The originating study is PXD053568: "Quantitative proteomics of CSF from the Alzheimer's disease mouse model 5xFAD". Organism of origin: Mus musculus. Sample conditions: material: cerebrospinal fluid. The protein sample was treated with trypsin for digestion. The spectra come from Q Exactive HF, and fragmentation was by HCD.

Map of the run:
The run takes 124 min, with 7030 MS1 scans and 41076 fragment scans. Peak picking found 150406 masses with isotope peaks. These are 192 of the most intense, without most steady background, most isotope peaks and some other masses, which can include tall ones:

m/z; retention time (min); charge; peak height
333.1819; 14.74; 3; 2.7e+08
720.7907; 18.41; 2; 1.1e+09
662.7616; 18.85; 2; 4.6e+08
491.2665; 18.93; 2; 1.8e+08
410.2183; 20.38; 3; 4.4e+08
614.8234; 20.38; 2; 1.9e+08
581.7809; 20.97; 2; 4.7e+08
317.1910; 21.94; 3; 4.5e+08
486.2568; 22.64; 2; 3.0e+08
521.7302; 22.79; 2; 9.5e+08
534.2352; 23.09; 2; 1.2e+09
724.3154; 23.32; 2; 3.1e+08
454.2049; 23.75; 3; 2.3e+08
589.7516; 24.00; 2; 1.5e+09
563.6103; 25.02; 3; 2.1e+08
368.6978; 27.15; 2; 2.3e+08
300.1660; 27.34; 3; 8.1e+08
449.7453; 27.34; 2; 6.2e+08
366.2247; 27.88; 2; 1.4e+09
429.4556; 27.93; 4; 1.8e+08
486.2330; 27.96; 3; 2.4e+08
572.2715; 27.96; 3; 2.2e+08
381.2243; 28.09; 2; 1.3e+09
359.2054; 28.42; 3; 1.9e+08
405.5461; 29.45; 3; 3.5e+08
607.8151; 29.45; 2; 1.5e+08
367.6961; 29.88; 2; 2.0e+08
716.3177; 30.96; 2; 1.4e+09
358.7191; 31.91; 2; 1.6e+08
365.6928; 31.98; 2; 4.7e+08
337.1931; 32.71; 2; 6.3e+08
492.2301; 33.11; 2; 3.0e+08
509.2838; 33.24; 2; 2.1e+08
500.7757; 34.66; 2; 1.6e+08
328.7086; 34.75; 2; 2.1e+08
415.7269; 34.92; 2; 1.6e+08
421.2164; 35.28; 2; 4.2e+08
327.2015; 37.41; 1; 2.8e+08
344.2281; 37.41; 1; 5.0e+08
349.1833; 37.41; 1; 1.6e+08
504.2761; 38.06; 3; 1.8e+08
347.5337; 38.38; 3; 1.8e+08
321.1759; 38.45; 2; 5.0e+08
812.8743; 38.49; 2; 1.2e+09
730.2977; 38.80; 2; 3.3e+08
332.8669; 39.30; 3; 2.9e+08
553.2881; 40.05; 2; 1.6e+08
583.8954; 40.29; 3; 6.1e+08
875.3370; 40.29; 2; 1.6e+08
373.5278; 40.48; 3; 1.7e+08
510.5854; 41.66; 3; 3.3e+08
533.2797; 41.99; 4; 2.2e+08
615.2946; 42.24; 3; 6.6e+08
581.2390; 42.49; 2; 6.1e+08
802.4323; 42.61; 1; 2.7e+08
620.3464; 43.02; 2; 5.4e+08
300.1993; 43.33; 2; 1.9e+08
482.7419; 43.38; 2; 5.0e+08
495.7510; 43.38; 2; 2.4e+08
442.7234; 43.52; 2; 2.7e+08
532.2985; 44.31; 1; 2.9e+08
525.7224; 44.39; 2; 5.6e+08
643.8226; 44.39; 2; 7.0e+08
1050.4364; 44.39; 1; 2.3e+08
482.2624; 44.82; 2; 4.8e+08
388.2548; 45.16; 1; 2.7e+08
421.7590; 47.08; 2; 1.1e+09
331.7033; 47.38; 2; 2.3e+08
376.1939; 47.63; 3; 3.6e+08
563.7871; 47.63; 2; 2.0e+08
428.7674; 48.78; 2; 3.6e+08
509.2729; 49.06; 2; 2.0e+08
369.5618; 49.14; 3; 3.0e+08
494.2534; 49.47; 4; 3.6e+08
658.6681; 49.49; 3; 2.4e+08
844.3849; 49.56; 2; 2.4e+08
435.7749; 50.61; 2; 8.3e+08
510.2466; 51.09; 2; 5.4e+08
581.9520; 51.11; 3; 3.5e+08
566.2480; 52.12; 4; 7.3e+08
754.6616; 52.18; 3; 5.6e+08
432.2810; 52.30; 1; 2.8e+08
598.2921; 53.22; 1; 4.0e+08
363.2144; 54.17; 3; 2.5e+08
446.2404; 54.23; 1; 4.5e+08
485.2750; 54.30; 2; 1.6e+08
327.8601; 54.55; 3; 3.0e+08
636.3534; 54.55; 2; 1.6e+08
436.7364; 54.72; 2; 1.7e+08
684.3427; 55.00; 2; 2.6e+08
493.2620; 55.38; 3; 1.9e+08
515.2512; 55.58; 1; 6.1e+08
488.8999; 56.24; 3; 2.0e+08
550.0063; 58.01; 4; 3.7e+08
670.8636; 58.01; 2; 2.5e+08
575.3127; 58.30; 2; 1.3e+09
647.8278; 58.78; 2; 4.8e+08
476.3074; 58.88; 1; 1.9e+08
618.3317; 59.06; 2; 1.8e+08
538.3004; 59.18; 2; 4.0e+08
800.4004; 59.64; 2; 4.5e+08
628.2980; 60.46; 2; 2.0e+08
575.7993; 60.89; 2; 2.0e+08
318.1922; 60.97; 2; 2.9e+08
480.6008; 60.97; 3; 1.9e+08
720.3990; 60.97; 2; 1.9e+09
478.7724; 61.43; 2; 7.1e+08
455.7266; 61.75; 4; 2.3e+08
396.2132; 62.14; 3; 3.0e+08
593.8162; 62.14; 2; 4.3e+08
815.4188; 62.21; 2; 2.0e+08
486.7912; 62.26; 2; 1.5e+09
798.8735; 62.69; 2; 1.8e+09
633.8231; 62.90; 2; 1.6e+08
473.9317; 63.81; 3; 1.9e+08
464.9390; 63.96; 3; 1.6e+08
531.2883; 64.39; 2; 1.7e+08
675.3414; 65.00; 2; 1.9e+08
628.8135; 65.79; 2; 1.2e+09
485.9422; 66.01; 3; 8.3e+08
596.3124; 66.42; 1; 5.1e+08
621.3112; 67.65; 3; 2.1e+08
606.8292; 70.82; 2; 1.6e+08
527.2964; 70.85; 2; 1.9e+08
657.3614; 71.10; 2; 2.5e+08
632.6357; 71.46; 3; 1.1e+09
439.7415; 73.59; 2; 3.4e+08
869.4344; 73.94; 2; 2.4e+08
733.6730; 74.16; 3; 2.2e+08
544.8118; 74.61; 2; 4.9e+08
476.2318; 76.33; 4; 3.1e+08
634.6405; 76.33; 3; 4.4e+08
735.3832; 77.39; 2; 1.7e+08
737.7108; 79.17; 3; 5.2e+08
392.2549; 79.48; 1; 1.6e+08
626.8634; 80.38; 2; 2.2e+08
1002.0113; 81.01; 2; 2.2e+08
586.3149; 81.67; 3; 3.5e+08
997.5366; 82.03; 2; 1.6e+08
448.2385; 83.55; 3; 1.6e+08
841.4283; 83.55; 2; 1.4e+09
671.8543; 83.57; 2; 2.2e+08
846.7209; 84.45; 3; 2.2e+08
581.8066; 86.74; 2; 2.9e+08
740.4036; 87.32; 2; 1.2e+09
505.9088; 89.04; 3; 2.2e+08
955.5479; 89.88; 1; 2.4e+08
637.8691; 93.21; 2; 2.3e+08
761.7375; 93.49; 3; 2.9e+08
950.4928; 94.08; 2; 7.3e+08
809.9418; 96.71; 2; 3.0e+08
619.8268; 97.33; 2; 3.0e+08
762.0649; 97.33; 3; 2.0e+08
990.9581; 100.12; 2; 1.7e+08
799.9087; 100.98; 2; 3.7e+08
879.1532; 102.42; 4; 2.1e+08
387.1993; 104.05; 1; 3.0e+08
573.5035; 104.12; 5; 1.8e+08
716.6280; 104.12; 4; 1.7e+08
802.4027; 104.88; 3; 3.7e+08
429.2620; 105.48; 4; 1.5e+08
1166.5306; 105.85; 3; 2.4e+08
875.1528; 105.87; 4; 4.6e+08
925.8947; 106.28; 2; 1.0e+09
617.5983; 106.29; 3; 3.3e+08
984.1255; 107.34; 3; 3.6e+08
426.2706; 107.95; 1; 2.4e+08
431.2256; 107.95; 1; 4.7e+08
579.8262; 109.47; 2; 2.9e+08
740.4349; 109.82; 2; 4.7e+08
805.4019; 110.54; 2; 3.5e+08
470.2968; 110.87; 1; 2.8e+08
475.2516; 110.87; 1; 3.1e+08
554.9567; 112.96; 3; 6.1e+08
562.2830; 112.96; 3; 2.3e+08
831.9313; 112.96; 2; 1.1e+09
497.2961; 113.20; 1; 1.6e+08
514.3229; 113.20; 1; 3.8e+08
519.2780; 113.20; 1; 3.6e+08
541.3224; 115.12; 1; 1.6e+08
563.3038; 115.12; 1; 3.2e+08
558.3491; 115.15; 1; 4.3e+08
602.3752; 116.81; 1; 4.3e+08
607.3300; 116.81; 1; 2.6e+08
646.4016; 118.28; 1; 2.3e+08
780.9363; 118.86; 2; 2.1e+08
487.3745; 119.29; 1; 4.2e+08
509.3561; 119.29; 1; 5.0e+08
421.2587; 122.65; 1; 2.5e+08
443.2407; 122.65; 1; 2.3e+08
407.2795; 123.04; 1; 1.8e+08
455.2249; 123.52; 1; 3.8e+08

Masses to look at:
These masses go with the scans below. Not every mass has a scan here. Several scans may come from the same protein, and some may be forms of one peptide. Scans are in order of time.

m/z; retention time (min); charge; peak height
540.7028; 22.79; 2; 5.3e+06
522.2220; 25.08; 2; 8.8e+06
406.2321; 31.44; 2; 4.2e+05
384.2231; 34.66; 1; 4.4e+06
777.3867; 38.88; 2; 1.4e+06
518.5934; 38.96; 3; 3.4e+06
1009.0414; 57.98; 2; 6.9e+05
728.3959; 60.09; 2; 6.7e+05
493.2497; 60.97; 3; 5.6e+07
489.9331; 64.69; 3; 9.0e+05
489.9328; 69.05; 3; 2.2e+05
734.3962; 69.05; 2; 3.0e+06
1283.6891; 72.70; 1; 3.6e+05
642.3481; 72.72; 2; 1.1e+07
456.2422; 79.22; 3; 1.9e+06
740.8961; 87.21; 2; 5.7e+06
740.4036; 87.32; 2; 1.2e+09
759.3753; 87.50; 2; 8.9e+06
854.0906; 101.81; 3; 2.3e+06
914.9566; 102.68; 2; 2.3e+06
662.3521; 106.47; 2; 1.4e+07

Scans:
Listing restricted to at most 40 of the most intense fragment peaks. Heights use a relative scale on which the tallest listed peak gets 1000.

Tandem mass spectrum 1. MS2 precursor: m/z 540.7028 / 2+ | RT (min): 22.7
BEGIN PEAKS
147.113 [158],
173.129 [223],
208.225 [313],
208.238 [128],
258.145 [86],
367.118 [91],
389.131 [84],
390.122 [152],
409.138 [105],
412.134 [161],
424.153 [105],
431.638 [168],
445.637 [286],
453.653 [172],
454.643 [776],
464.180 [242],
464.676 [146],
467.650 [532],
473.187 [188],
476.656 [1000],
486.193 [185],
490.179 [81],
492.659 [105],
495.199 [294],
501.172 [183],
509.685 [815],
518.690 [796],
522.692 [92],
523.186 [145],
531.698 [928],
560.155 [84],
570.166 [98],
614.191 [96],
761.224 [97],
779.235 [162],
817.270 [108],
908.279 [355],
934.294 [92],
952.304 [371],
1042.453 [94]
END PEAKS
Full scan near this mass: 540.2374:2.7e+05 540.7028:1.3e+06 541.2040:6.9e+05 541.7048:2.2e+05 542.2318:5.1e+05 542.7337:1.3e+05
Match: unassigned

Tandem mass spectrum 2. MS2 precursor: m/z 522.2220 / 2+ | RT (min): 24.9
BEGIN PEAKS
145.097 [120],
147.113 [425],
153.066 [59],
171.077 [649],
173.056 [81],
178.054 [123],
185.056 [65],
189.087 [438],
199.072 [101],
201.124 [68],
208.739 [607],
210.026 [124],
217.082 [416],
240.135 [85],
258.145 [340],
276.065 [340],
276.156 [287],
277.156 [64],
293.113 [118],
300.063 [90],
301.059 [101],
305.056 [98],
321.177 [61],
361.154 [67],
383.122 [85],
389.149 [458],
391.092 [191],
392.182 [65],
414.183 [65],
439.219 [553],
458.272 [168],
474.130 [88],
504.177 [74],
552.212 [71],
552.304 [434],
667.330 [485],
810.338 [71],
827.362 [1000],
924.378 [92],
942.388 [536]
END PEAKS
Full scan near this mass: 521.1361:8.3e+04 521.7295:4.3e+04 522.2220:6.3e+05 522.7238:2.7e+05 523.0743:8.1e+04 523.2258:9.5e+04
Match: TN(deam)C(cam)DLYEK
How sure: 0.99
Alternative assignments: none
Interpreted peaks:
ion	m/z
y1 +K	147.113
y2 +E	276.156
y3 +Y	439.219
y4 +L	552.304
y5 +D	667.330
y6 +C(cam)	827.362
y6^2+	414.183
y7 +N(deam)	942.388
b2 +TN(deam)	217.082
y2-H2O	258.145
y6-NH3	810.338
y7-H2O	924.378
b2-H2O	199.072
b4-H2O	474.130
a2	189.087
int(N(deam)C(cam))	276.065
int(LY)	277.156
int(YE)	293.113
int(C(cam)DL)	389.149
int(N(deam)C(cam)D)	391.092
int(DLY)	392.182
int(N(deam)C(cam)DL)	504.177
int(C(cam)DLY)	552.212

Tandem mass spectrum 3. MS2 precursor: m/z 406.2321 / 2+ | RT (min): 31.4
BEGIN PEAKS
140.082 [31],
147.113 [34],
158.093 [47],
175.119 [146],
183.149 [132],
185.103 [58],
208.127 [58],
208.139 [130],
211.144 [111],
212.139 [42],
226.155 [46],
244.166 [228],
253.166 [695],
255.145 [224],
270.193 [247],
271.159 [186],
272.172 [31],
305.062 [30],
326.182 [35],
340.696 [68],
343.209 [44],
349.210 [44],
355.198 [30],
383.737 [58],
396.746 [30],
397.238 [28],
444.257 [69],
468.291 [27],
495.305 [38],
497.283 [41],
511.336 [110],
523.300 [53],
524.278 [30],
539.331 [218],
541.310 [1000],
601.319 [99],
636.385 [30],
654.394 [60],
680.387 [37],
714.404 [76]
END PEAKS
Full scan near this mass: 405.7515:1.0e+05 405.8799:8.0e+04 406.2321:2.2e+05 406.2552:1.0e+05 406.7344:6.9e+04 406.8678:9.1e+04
Match: PLVEEPK
How sure: 0.95
Alternative assignments: none
Interpreted peaks:
ion	m/z
y1 +K	147.113
y2 +P	244.166
y5 +VEE	601.319
y6 +L	714.404
b2 +PL	211.144
y2-H2O	226.155
y3-H2O	355.198
a2	183.149

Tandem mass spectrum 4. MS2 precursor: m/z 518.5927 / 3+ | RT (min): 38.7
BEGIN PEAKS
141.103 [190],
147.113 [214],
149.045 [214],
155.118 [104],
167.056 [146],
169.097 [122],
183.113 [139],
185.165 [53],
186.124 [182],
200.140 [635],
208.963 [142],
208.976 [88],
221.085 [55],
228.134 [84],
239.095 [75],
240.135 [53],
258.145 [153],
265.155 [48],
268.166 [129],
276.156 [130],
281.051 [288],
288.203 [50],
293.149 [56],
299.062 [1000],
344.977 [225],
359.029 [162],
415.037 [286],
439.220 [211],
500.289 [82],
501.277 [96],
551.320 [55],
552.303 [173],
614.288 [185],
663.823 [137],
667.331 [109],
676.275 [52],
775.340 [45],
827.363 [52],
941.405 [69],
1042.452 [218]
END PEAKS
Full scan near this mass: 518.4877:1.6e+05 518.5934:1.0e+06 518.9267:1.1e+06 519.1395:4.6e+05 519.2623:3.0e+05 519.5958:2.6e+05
Relative to scan 2, the neutral mass is about 510.33 Da heavier. Recurring here: that scan's y1, y2, y3, y4, y5 and y6.
Match: NLVK(cam)TNC(cam)DLYEK
How sure: 0.90
Alternative assignments: none
Interpreted peaks:
ion	m/z
y1 +K	147.113
y2 +E	276.156
y3 +Y	439.220
y4 +L	552.303
y5 +D	667.331
y6 +C(cam)	827.363
y7 +N	941.405
y8 +T	1042.452
y9^2+ +K(cam)	614.288
y10^2+ +V	663.823
b2 +NL	228.134
y2-H2O	258.145
a2	200.140

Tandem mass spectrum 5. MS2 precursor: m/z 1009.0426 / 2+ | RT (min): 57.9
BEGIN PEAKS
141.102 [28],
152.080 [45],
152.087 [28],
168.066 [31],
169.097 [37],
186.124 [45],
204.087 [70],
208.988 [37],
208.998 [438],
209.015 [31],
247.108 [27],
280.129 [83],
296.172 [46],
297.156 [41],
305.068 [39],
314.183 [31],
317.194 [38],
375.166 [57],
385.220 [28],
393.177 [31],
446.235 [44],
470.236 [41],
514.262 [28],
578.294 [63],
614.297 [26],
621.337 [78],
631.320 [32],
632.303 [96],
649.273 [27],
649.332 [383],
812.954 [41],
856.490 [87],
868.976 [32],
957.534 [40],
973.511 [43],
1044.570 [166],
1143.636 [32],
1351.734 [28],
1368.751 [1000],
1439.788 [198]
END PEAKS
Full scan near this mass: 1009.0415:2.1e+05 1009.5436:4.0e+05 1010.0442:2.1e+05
Match: YTQK(cam)APQVSTPTLVEAAR
How sure: 0.90
Alternative assignments: none
Interpreted peaks:
ion	m/z
y3 +AAR	317.194
y4 +E	446.235
y8	856.490
y9 +T	957.534
y10 +S	1044.570
y11 +V	1143.636
y13 +PQ	1368.751
y14 +A	1439.788
y15^2+ +K(cam)	812.954
b3 +YTQ	393.177
b4 +K(cam)	578.294
b5 +A	649.332
b8 +PQV	973.511
y13-NH3	1351.734
b2-H2O	247.108
b3-H2O	375.166
b5-H2O	631.320
b5-NH3	632.303
a5	621.337
int(AP-CO)	141.102
int(AP)	169.097
int(APQ)	297.156
int(QK(cam))	314.183
int(QK(cam)A)	385.220

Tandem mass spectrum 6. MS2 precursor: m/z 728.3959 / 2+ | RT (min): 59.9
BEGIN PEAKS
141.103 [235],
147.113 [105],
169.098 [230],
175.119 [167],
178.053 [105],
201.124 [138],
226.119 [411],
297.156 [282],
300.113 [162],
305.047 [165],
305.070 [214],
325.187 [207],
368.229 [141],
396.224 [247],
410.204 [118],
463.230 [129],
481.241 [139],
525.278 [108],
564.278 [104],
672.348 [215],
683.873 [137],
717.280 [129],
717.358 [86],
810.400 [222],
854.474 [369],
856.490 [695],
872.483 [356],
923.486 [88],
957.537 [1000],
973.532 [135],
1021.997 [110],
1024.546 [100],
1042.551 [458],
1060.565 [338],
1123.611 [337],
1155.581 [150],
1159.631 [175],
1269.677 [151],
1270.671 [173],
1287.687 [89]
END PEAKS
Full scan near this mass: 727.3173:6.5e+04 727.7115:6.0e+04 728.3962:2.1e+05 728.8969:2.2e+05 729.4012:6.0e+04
Match: APQVSTP(ox)TLVEAAR
How sure: 0.30
Alternative assignments: anything else, 0.70
Interpreted peaks:
ion	m/z
y1 +R	175.119
y8	872.483
y9 +T	973.532
y10 +S	1060.565
y11 +V	1159.631
y12 +Q	1287.687
b2 +AP	169.098
b3 +Q	297.156
b4 +V	396.224
y8-H2O	854.474
y10-H2O	1042.551
y12-H2O	1269.677
y12-NH3	1270.671
y13-H2O^2+	683.873
a2	141.103
a4	368.229
int(PQV)	325.187

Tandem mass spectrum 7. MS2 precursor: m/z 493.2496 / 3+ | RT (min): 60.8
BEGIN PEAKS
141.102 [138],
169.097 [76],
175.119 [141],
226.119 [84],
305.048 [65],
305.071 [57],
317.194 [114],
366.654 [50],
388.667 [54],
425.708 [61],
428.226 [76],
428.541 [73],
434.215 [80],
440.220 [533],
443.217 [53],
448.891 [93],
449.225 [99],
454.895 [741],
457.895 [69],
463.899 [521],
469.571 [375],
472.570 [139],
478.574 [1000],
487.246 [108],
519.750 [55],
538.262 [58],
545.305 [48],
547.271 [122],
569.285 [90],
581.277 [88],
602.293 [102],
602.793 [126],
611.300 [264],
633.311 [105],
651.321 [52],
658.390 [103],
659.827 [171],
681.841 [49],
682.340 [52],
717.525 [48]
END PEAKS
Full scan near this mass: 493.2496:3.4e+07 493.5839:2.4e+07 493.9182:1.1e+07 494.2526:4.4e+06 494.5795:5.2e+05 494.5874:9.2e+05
Match: unknown

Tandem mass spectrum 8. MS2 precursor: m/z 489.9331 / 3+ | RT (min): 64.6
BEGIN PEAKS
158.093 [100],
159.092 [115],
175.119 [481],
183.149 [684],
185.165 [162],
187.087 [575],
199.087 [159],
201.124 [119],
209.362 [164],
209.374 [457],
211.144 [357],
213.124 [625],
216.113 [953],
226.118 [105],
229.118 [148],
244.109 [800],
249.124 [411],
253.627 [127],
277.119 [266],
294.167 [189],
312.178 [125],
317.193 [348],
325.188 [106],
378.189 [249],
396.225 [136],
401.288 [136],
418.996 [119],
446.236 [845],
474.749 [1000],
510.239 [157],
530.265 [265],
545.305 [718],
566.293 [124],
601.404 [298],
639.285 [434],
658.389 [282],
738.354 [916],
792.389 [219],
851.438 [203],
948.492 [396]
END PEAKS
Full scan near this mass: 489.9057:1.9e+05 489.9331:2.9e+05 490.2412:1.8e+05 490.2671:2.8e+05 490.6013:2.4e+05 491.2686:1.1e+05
Match: APQVSTPT(fo)LVEAAR
How sure: 0.25
Alternative assignments: APQVS(fo)TPTLVEAAR, 0.05; anything else, 0.70
Positional isomers that this scan does not fully resolve.
Interpreted peaks under the best match:
ion	m/z
y1 +R	175.119
y3 +AA	317.193
y4 +E	446.236
y5 +V	545.305
y6 +L	658.389
b4	396.225
y1-NH3	158.093
b6-H2O	566.293
b8-H2O	792.389
int(PQV)	325.188

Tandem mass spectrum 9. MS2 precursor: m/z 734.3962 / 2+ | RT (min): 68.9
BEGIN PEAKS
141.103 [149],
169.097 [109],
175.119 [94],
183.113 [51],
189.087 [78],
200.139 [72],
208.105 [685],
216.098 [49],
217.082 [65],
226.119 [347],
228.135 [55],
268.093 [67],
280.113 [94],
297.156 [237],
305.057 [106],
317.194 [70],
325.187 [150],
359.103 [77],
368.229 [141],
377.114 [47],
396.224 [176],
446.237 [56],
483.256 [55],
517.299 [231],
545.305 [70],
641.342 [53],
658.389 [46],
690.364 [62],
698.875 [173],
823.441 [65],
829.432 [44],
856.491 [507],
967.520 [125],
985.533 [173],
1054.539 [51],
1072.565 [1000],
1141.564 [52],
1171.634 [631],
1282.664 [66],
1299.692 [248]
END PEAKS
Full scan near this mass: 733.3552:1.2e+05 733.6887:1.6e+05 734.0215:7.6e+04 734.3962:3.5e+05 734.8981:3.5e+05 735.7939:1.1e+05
Compared with scan 5, the neutral mass is about 549.29 Da lighter. The peaks in common include scan 5's y3, y4 and y8.
Match: APQVST(fo)PTLVEAAR
How sure: 0.90
Alternative assignments: none
Interpreted peaks:
ion	m/z
y1 +R	175.119
y3 +AA	317.194
y4 +E	446.237
y5 +V	545.305
y6 +L	658.389
y8 +PT	856.491
y9 +T(fo)	985.533
y10 +S	1072.565
y11 +V	1171.634
y12 +Q	1299.692
y13^2+ +P	698.875
b2 +AP	169.097
b3 +Q	297.156
b4 +V	396.224
b5 +S	483.256
y9-H2O	967.520
y12-NH3	1282.664
y12-H2O^2+	641.342
y13-NH3^2+	690.364
a2	141.103
a4	368.229
int(ST(fo)-CO)	189.087
int(QV-CO)	200.139
int(ST(fo))	217.082
int(PQ)	226.119
int(QV)	228.135
int(PQV)	325.187

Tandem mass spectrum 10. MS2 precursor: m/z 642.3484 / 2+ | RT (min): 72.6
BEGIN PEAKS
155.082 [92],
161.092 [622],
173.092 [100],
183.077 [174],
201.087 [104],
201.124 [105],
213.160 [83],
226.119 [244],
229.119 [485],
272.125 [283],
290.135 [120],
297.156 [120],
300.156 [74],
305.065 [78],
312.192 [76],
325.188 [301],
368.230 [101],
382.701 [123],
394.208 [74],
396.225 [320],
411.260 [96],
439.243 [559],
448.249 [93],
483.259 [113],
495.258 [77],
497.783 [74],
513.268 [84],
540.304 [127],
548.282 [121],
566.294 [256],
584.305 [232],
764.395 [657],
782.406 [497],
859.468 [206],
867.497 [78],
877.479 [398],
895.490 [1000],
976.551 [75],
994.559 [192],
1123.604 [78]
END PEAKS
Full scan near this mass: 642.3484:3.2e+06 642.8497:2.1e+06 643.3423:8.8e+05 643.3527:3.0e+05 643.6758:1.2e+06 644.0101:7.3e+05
Against scan 9, the neutral mass is about 184.10 Da lighter. Recurring here: scan 9's b3, b4 and b5.
Match: APQVSTPTLVEAA
How sure: 0.99
Alternative assignments: none
Interpreted peaks:
ion	m/z
y2 +AA	161.092
y3 +E	290.135
b3 +APQ	297.156
b4 +V	396.225
b5 +S	483.259
b6 +T	584.305
b8 +PT	782.406
b9 +L	895.490
b10 +V	994.559
b11 +E	1123.604
y3-H2O	272.125
b6-H2O	566.294
b8-H2O	764.395
b9-H2O	877.479
b10-H2O	976.551
a4	368.230
a9	867.497
int(EA-CO)	173.092
int(EA-H2O)	183.077
int(EA)	201.087
int(VE-CO)	201.124
int(LV)	213.160
int(PQ)	226.119
int(VE)	229.119
int(TPT)	300.156
int(PTL)	312.192
int(PQV)	325.188
int(PTLV)	411.260
int(PQVST)	513.268
int(PTLVE)	540.304

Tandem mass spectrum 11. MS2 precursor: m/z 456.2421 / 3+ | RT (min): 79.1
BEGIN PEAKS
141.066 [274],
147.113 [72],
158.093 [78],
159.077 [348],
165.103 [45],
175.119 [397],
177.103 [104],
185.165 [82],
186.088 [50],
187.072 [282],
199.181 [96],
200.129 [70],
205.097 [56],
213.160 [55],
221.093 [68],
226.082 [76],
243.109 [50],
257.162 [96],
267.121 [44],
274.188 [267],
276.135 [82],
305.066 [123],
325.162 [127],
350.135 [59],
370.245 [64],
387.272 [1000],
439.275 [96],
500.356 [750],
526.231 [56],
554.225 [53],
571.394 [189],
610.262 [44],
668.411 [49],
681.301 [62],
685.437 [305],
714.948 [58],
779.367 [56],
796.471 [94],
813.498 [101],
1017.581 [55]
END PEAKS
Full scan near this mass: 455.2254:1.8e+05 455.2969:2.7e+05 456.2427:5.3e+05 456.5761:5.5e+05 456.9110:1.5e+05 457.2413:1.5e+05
Match: GEYGFQNAILVR
How sure: 0.50
Alternative assignments: GEYGFQNALIVR, 0.50
These differ only by I and L, which have the same mass.
Interpreted peaks under the best match:
ion	m/z
y1 +R	175.119
y2 +V	274.188
y3 +L	387.272
y4 +I	500.356
y5 +A	571.394
y6 +N	685.437
y7 +Q	813.498
y9 +GF	1017.581
b2 +GE	187.072
b3 +Y	350.135
b5 +GF	554.225
y1-NH3	158.093
y2-NH3	257.162
y3-NH3	370.245
y6-NH3	668.411
y7-NH3	796.471
a2	159.077
a5	526.231
int(GF-CO)	177.103
int(LV-CO)	185.165
int(NA)	186.088
int(GF)	205.097
int(LV)	213.160
int(YG)	221.093
int(QN)	243.109
int(FQ)	276.135

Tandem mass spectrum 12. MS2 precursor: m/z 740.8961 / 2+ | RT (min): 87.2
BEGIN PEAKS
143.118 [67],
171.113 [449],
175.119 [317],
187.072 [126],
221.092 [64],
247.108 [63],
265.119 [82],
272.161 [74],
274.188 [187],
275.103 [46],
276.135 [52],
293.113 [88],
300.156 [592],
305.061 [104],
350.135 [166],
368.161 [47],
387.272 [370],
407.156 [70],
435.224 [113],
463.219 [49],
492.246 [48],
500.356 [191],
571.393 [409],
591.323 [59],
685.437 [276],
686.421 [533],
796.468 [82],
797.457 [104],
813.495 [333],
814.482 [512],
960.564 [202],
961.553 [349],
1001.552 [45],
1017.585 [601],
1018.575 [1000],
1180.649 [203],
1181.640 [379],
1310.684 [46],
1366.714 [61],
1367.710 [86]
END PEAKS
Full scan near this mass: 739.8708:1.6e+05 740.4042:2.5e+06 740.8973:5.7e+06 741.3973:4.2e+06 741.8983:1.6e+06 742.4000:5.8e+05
Match: LGEYGFQN(deam)AILVR
How sure: 0.50
Alternative assignments: LGEYGFQN(deam)ALIVR, 0.50
These differ only by I and L, which have the same mass.
Interpreted peaks under the best match:
ion	m/z
y1 +R	175.119
y2 +V	274.188
y3 +L	387.272
y4 +I	500.356
y5 +A	571.393
y6 +N(deam)	686.421
y7 +Q	814.482
y8 +F	961.553
y9 +G	1018.575
y10 +Y	1181.640
y10^2+	591.323
y11 +E	1310.684
b2 +LG	171.113
b3 +E	300.156
b4 +Y	463.219
y7-NH3	797.457
y9-NH3	1001.552
a2	143.118
a3	272.161
a4	435.224
int(GE)	187.072
int(YG)	221.092
int(EY-CO)	265.119
int(EY-H2O)	275.103
int(FQ)	276.135
int(EY)	293.113
int(GEY)	350.135
int(YGF)	368.161
int(GEYG)	407.156

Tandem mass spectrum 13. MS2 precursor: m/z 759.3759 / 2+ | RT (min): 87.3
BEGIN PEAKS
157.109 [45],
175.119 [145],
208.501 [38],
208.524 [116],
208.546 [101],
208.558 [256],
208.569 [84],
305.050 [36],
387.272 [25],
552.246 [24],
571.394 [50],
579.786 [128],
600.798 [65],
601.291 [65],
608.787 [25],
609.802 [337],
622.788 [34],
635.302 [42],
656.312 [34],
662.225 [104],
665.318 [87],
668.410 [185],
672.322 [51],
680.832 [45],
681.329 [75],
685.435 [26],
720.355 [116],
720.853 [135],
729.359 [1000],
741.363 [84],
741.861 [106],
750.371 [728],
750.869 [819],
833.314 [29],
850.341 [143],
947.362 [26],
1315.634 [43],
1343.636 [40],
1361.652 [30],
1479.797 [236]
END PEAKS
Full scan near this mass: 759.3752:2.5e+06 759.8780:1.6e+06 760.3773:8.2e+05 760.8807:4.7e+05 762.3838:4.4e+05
Match: LGEYGFQNAILVR with a calcium ion in place of two protons (+37.947 Da); the site is not settled
How sure: 0.15
Alternative assignments: LGEYGFQNALIVR with a calcium ion in place of two protons (+37.947 Da) (unlocalised), 0.15; anything else, 0.70
These differ only by I and L, which have the same mass.
Interpreted peaks under the best match:
ion	m/z
y1 +R	175.119
y3 +LV	387.272
y5 +AI	571.394
y6 +N	685.435
b7	833.314
b8 +N	947.362
b12	1343.636
y1-H2O	157.109
y6-NH3	668.410
y11-H2O^2+	665.318
a12	1315.634
precursor-H2O^2+	750.371
precursor-NH3^2+	750.869

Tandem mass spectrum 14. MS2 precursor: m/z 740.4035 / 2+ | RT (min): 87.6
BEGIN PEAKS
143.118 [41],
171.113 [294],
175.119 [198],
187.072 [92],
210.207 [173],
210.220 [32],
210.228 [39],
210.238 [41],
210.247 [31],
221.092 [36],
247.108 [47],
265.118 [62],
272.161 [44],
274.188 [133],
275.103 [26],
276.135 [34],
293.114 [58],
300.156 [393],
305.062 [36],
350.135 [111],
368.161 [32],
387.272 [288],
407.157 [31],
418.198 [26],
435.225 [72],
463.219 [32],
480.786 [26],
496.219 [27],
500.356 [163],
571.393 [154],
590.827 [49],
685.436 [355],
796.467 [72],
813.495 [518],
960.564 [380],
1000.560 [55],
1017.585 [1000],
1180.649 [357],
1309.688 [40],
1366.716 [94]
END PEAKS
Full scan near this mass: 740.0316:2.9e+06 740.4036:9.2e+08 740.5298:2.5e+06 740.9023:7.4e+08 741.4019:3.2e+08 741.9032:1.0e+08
Match: LGEYGFQNAILVR
How sure: 0.50
Alternative assignments: LGEYGFQNALIVR, 0.50
These differ only by I and L, which have the same mass.
Interpreted peaks under the best match:
ion	m/z
y1 +R	175.119
y2 +V	274.188
y3 +L	387.272
y4 +I	500.356
y5 +A	571.393
y6 +N	685.436
y7 +Q	813.495
y8 +F	960.564
y8^2+	480.786
y9 +G	1017.585
y10 +Y	1180.649
y10^2+	590.827
y11 +E	1309.688
y12 +G	1366.716
b2 +LG	171.113
b3 +E	300.156
b4 +Y	463.219
y7-NH3	796.467
y9-NH3	1000.560
a2	143.118
a3	272.161
a4	435.225
int(GE)	187.072
int(YG)	221.092
int(EY-CO)	265.118
int(EY-H2O)	275.103
int(FQ)	276.135
int(EY)	293.114
int(GEY)	350.135
int(YGF)	368.161
int(GEYG)	407.157
int(YGFQ)	496.219

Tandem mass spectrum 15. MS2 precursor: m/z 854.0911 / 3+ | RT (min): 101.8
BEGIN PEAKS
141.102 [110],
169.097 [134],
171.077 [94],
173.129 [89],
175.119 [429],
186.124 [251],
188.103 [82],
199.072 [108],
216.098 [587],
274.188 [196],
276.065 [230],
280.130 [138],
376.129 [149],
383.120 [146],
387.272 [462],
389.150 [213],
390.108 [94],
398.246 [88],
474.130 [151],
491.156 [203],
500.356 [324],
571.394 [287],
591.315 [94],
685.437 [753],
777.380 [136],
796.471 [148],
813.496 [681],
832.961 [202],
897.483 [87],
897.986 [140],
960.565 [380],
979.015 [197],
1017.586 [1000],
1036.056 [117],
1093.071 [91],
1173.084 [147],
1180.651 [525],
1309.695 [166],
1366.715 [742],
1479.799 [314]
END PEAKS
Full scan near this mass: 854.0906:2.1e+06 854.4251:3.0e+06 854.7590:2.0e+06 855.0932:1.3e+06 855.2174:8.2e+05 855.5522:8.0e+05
Match: TNC(cam)DLYEK(cam)LGEYGFQNAILVR
How sure: 0.90
Alternative assignments: none
Interpreted peaks:
ion	m/z
y1 +R	175.119
y2 +V	274.188
y3 +L	387.272
y4 +I	500.356
y5 +A	571.394
y6 +N	685.437
y7 +Q	813.496
y8 +F	960.565
y9 +G	1017.586
y10 +Y	1180.651
y11 +E	1309.695
y12 +G	1366.715
y13 +L	1479.799
y14^2+ +K(cam)	832.961
y15^2+ +E	897.483
y16^2+ +Y	979.015
y18^2+ +DL	1093.071
y19^2+ +C(cam)	1173.084
b2 +TN	216.098
b3 +C(cam)	376.129
b4 +D	491.156
y7-NH3	796.471
b2-NH3	199.072
b4-NH3	474.130
a2	188.103
int(C(cam)D)	276.065
int(C(cam)DL)	389.150
int(NC(cam)D)	390.108
int(LYEK(cam))	591.315
y15^2+ isotope	897.986

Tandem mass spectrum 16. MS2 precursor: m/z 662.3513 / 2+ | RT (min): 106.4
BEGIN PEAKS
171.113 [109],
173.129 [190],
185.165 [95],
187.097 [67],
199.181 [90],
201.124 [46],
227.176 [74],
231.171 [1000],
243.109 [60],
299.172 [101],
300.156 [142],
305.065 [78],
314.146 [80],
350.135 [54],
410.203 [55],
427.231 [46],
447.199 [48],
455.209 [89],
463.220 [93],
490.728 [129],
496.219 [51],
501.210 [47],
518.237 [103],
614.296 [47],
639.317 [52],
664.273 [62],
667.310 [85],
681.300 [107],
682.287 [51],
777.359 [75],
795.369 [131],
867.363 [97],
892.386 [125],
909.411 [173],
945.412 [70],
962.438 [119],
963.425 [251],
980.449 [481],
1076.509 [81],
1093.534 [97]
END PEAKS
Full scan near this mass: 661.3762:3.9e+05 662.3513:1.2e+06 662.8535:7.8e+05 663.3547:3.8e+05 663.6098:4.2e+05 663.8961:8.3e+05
Match: LGEYGFQNAILV
How sure: 0.50
Alternative assignments: LGEYGFQNALIV, 0.50
These differ only by I and L, which have the same mass.
Interpreted peaks under the best match:
ion	m/z
y2 +LV	231.171
b2 +LG	171.113
b3 +E	300.156
b4 +Y	463.220
b6 +GF	667.310
b7 +Q	795.369
b8 +N	909.411
b9 +A	980.449
b10 +I	1093.534
b7-H2O	777.359
b8-NH3	892.386
b9-H2O	962.438
b9-NH3	963.425
b10-NH3	1076.509
a6	639.317
int(IL-CO)	199.181
int(IL)	227.176
int(QN)	243.109
int(NAI)	299.172
int(QNA)	314.146
int(GEY)	350.135
int(QNAI)	427.231
int(GFQN)	447.199
int(YGFQ)	496.219

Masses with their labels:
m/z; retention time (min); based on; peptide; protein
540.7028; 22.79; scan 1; no label; -
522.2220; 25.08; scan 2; TN(deam)C(cam)DLYEK; Alb
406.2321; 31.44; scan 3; PLVEEPK; Alb
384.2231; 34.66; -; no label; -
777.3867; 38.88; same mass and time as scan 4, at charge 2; NLVK(cam)TNC(cam)DLYEK; Alb
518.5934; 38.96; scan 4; NLVK(cam)TNC(cam)DLYEK; Alb
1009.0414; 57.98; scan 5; YTQK(cam)APQVSTPTLVEAAR; Alb
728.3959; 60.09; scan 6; APQVSTP(ox)TLVEAAR (only a guess); Alb, if the peptide is right
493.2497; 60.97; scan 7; no label; -
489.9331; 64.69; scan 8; APQVSTPT(fo)LVEAAR (only a guess); Alb, if the peptide is right
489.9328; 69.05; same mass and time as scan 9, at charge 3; APQVST(fo)PTLVEAAR; Alb
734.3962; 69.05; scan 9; APQVST(fo)PTLVEAAR; Alb
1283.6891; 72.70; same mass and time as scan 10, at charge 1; APQVSTPTLVEAA; Alb
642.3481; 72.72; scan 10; APQVSTPTLVEAA; Alb
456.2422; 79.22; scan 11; GEYGFQNAILVR (I or L uncertain); Alb
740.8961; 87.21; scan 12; LGEYGFQN(deam)AILVR (I or L uncertain); Alb
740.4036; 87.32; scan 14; LGEYGFQNAILVR (I or L uncertain); Alb
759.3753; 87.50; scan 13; LGEYGFQNAILVR plus a calcium ion in place of two protons (+37.947 Da), site not determined (only a guess); Alb, if the peptide is right
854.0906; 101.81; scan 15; TNC(cam)DLYEK(cam)LGEYGFQNAILVR; Alb
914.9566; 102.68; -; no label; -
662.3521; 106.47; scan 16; LGEYGFQNAILV (I or L uncertain); Alb

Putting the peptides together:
- Scans 2, 3, 4, 5, 9, 10, 11, 12, 14, 15 and 16: 10 peptides of Albumin (Alb, P07724). These scans cover residues 403-452 of its 608 residues. Scans 6, 8 and 13 may belong here too.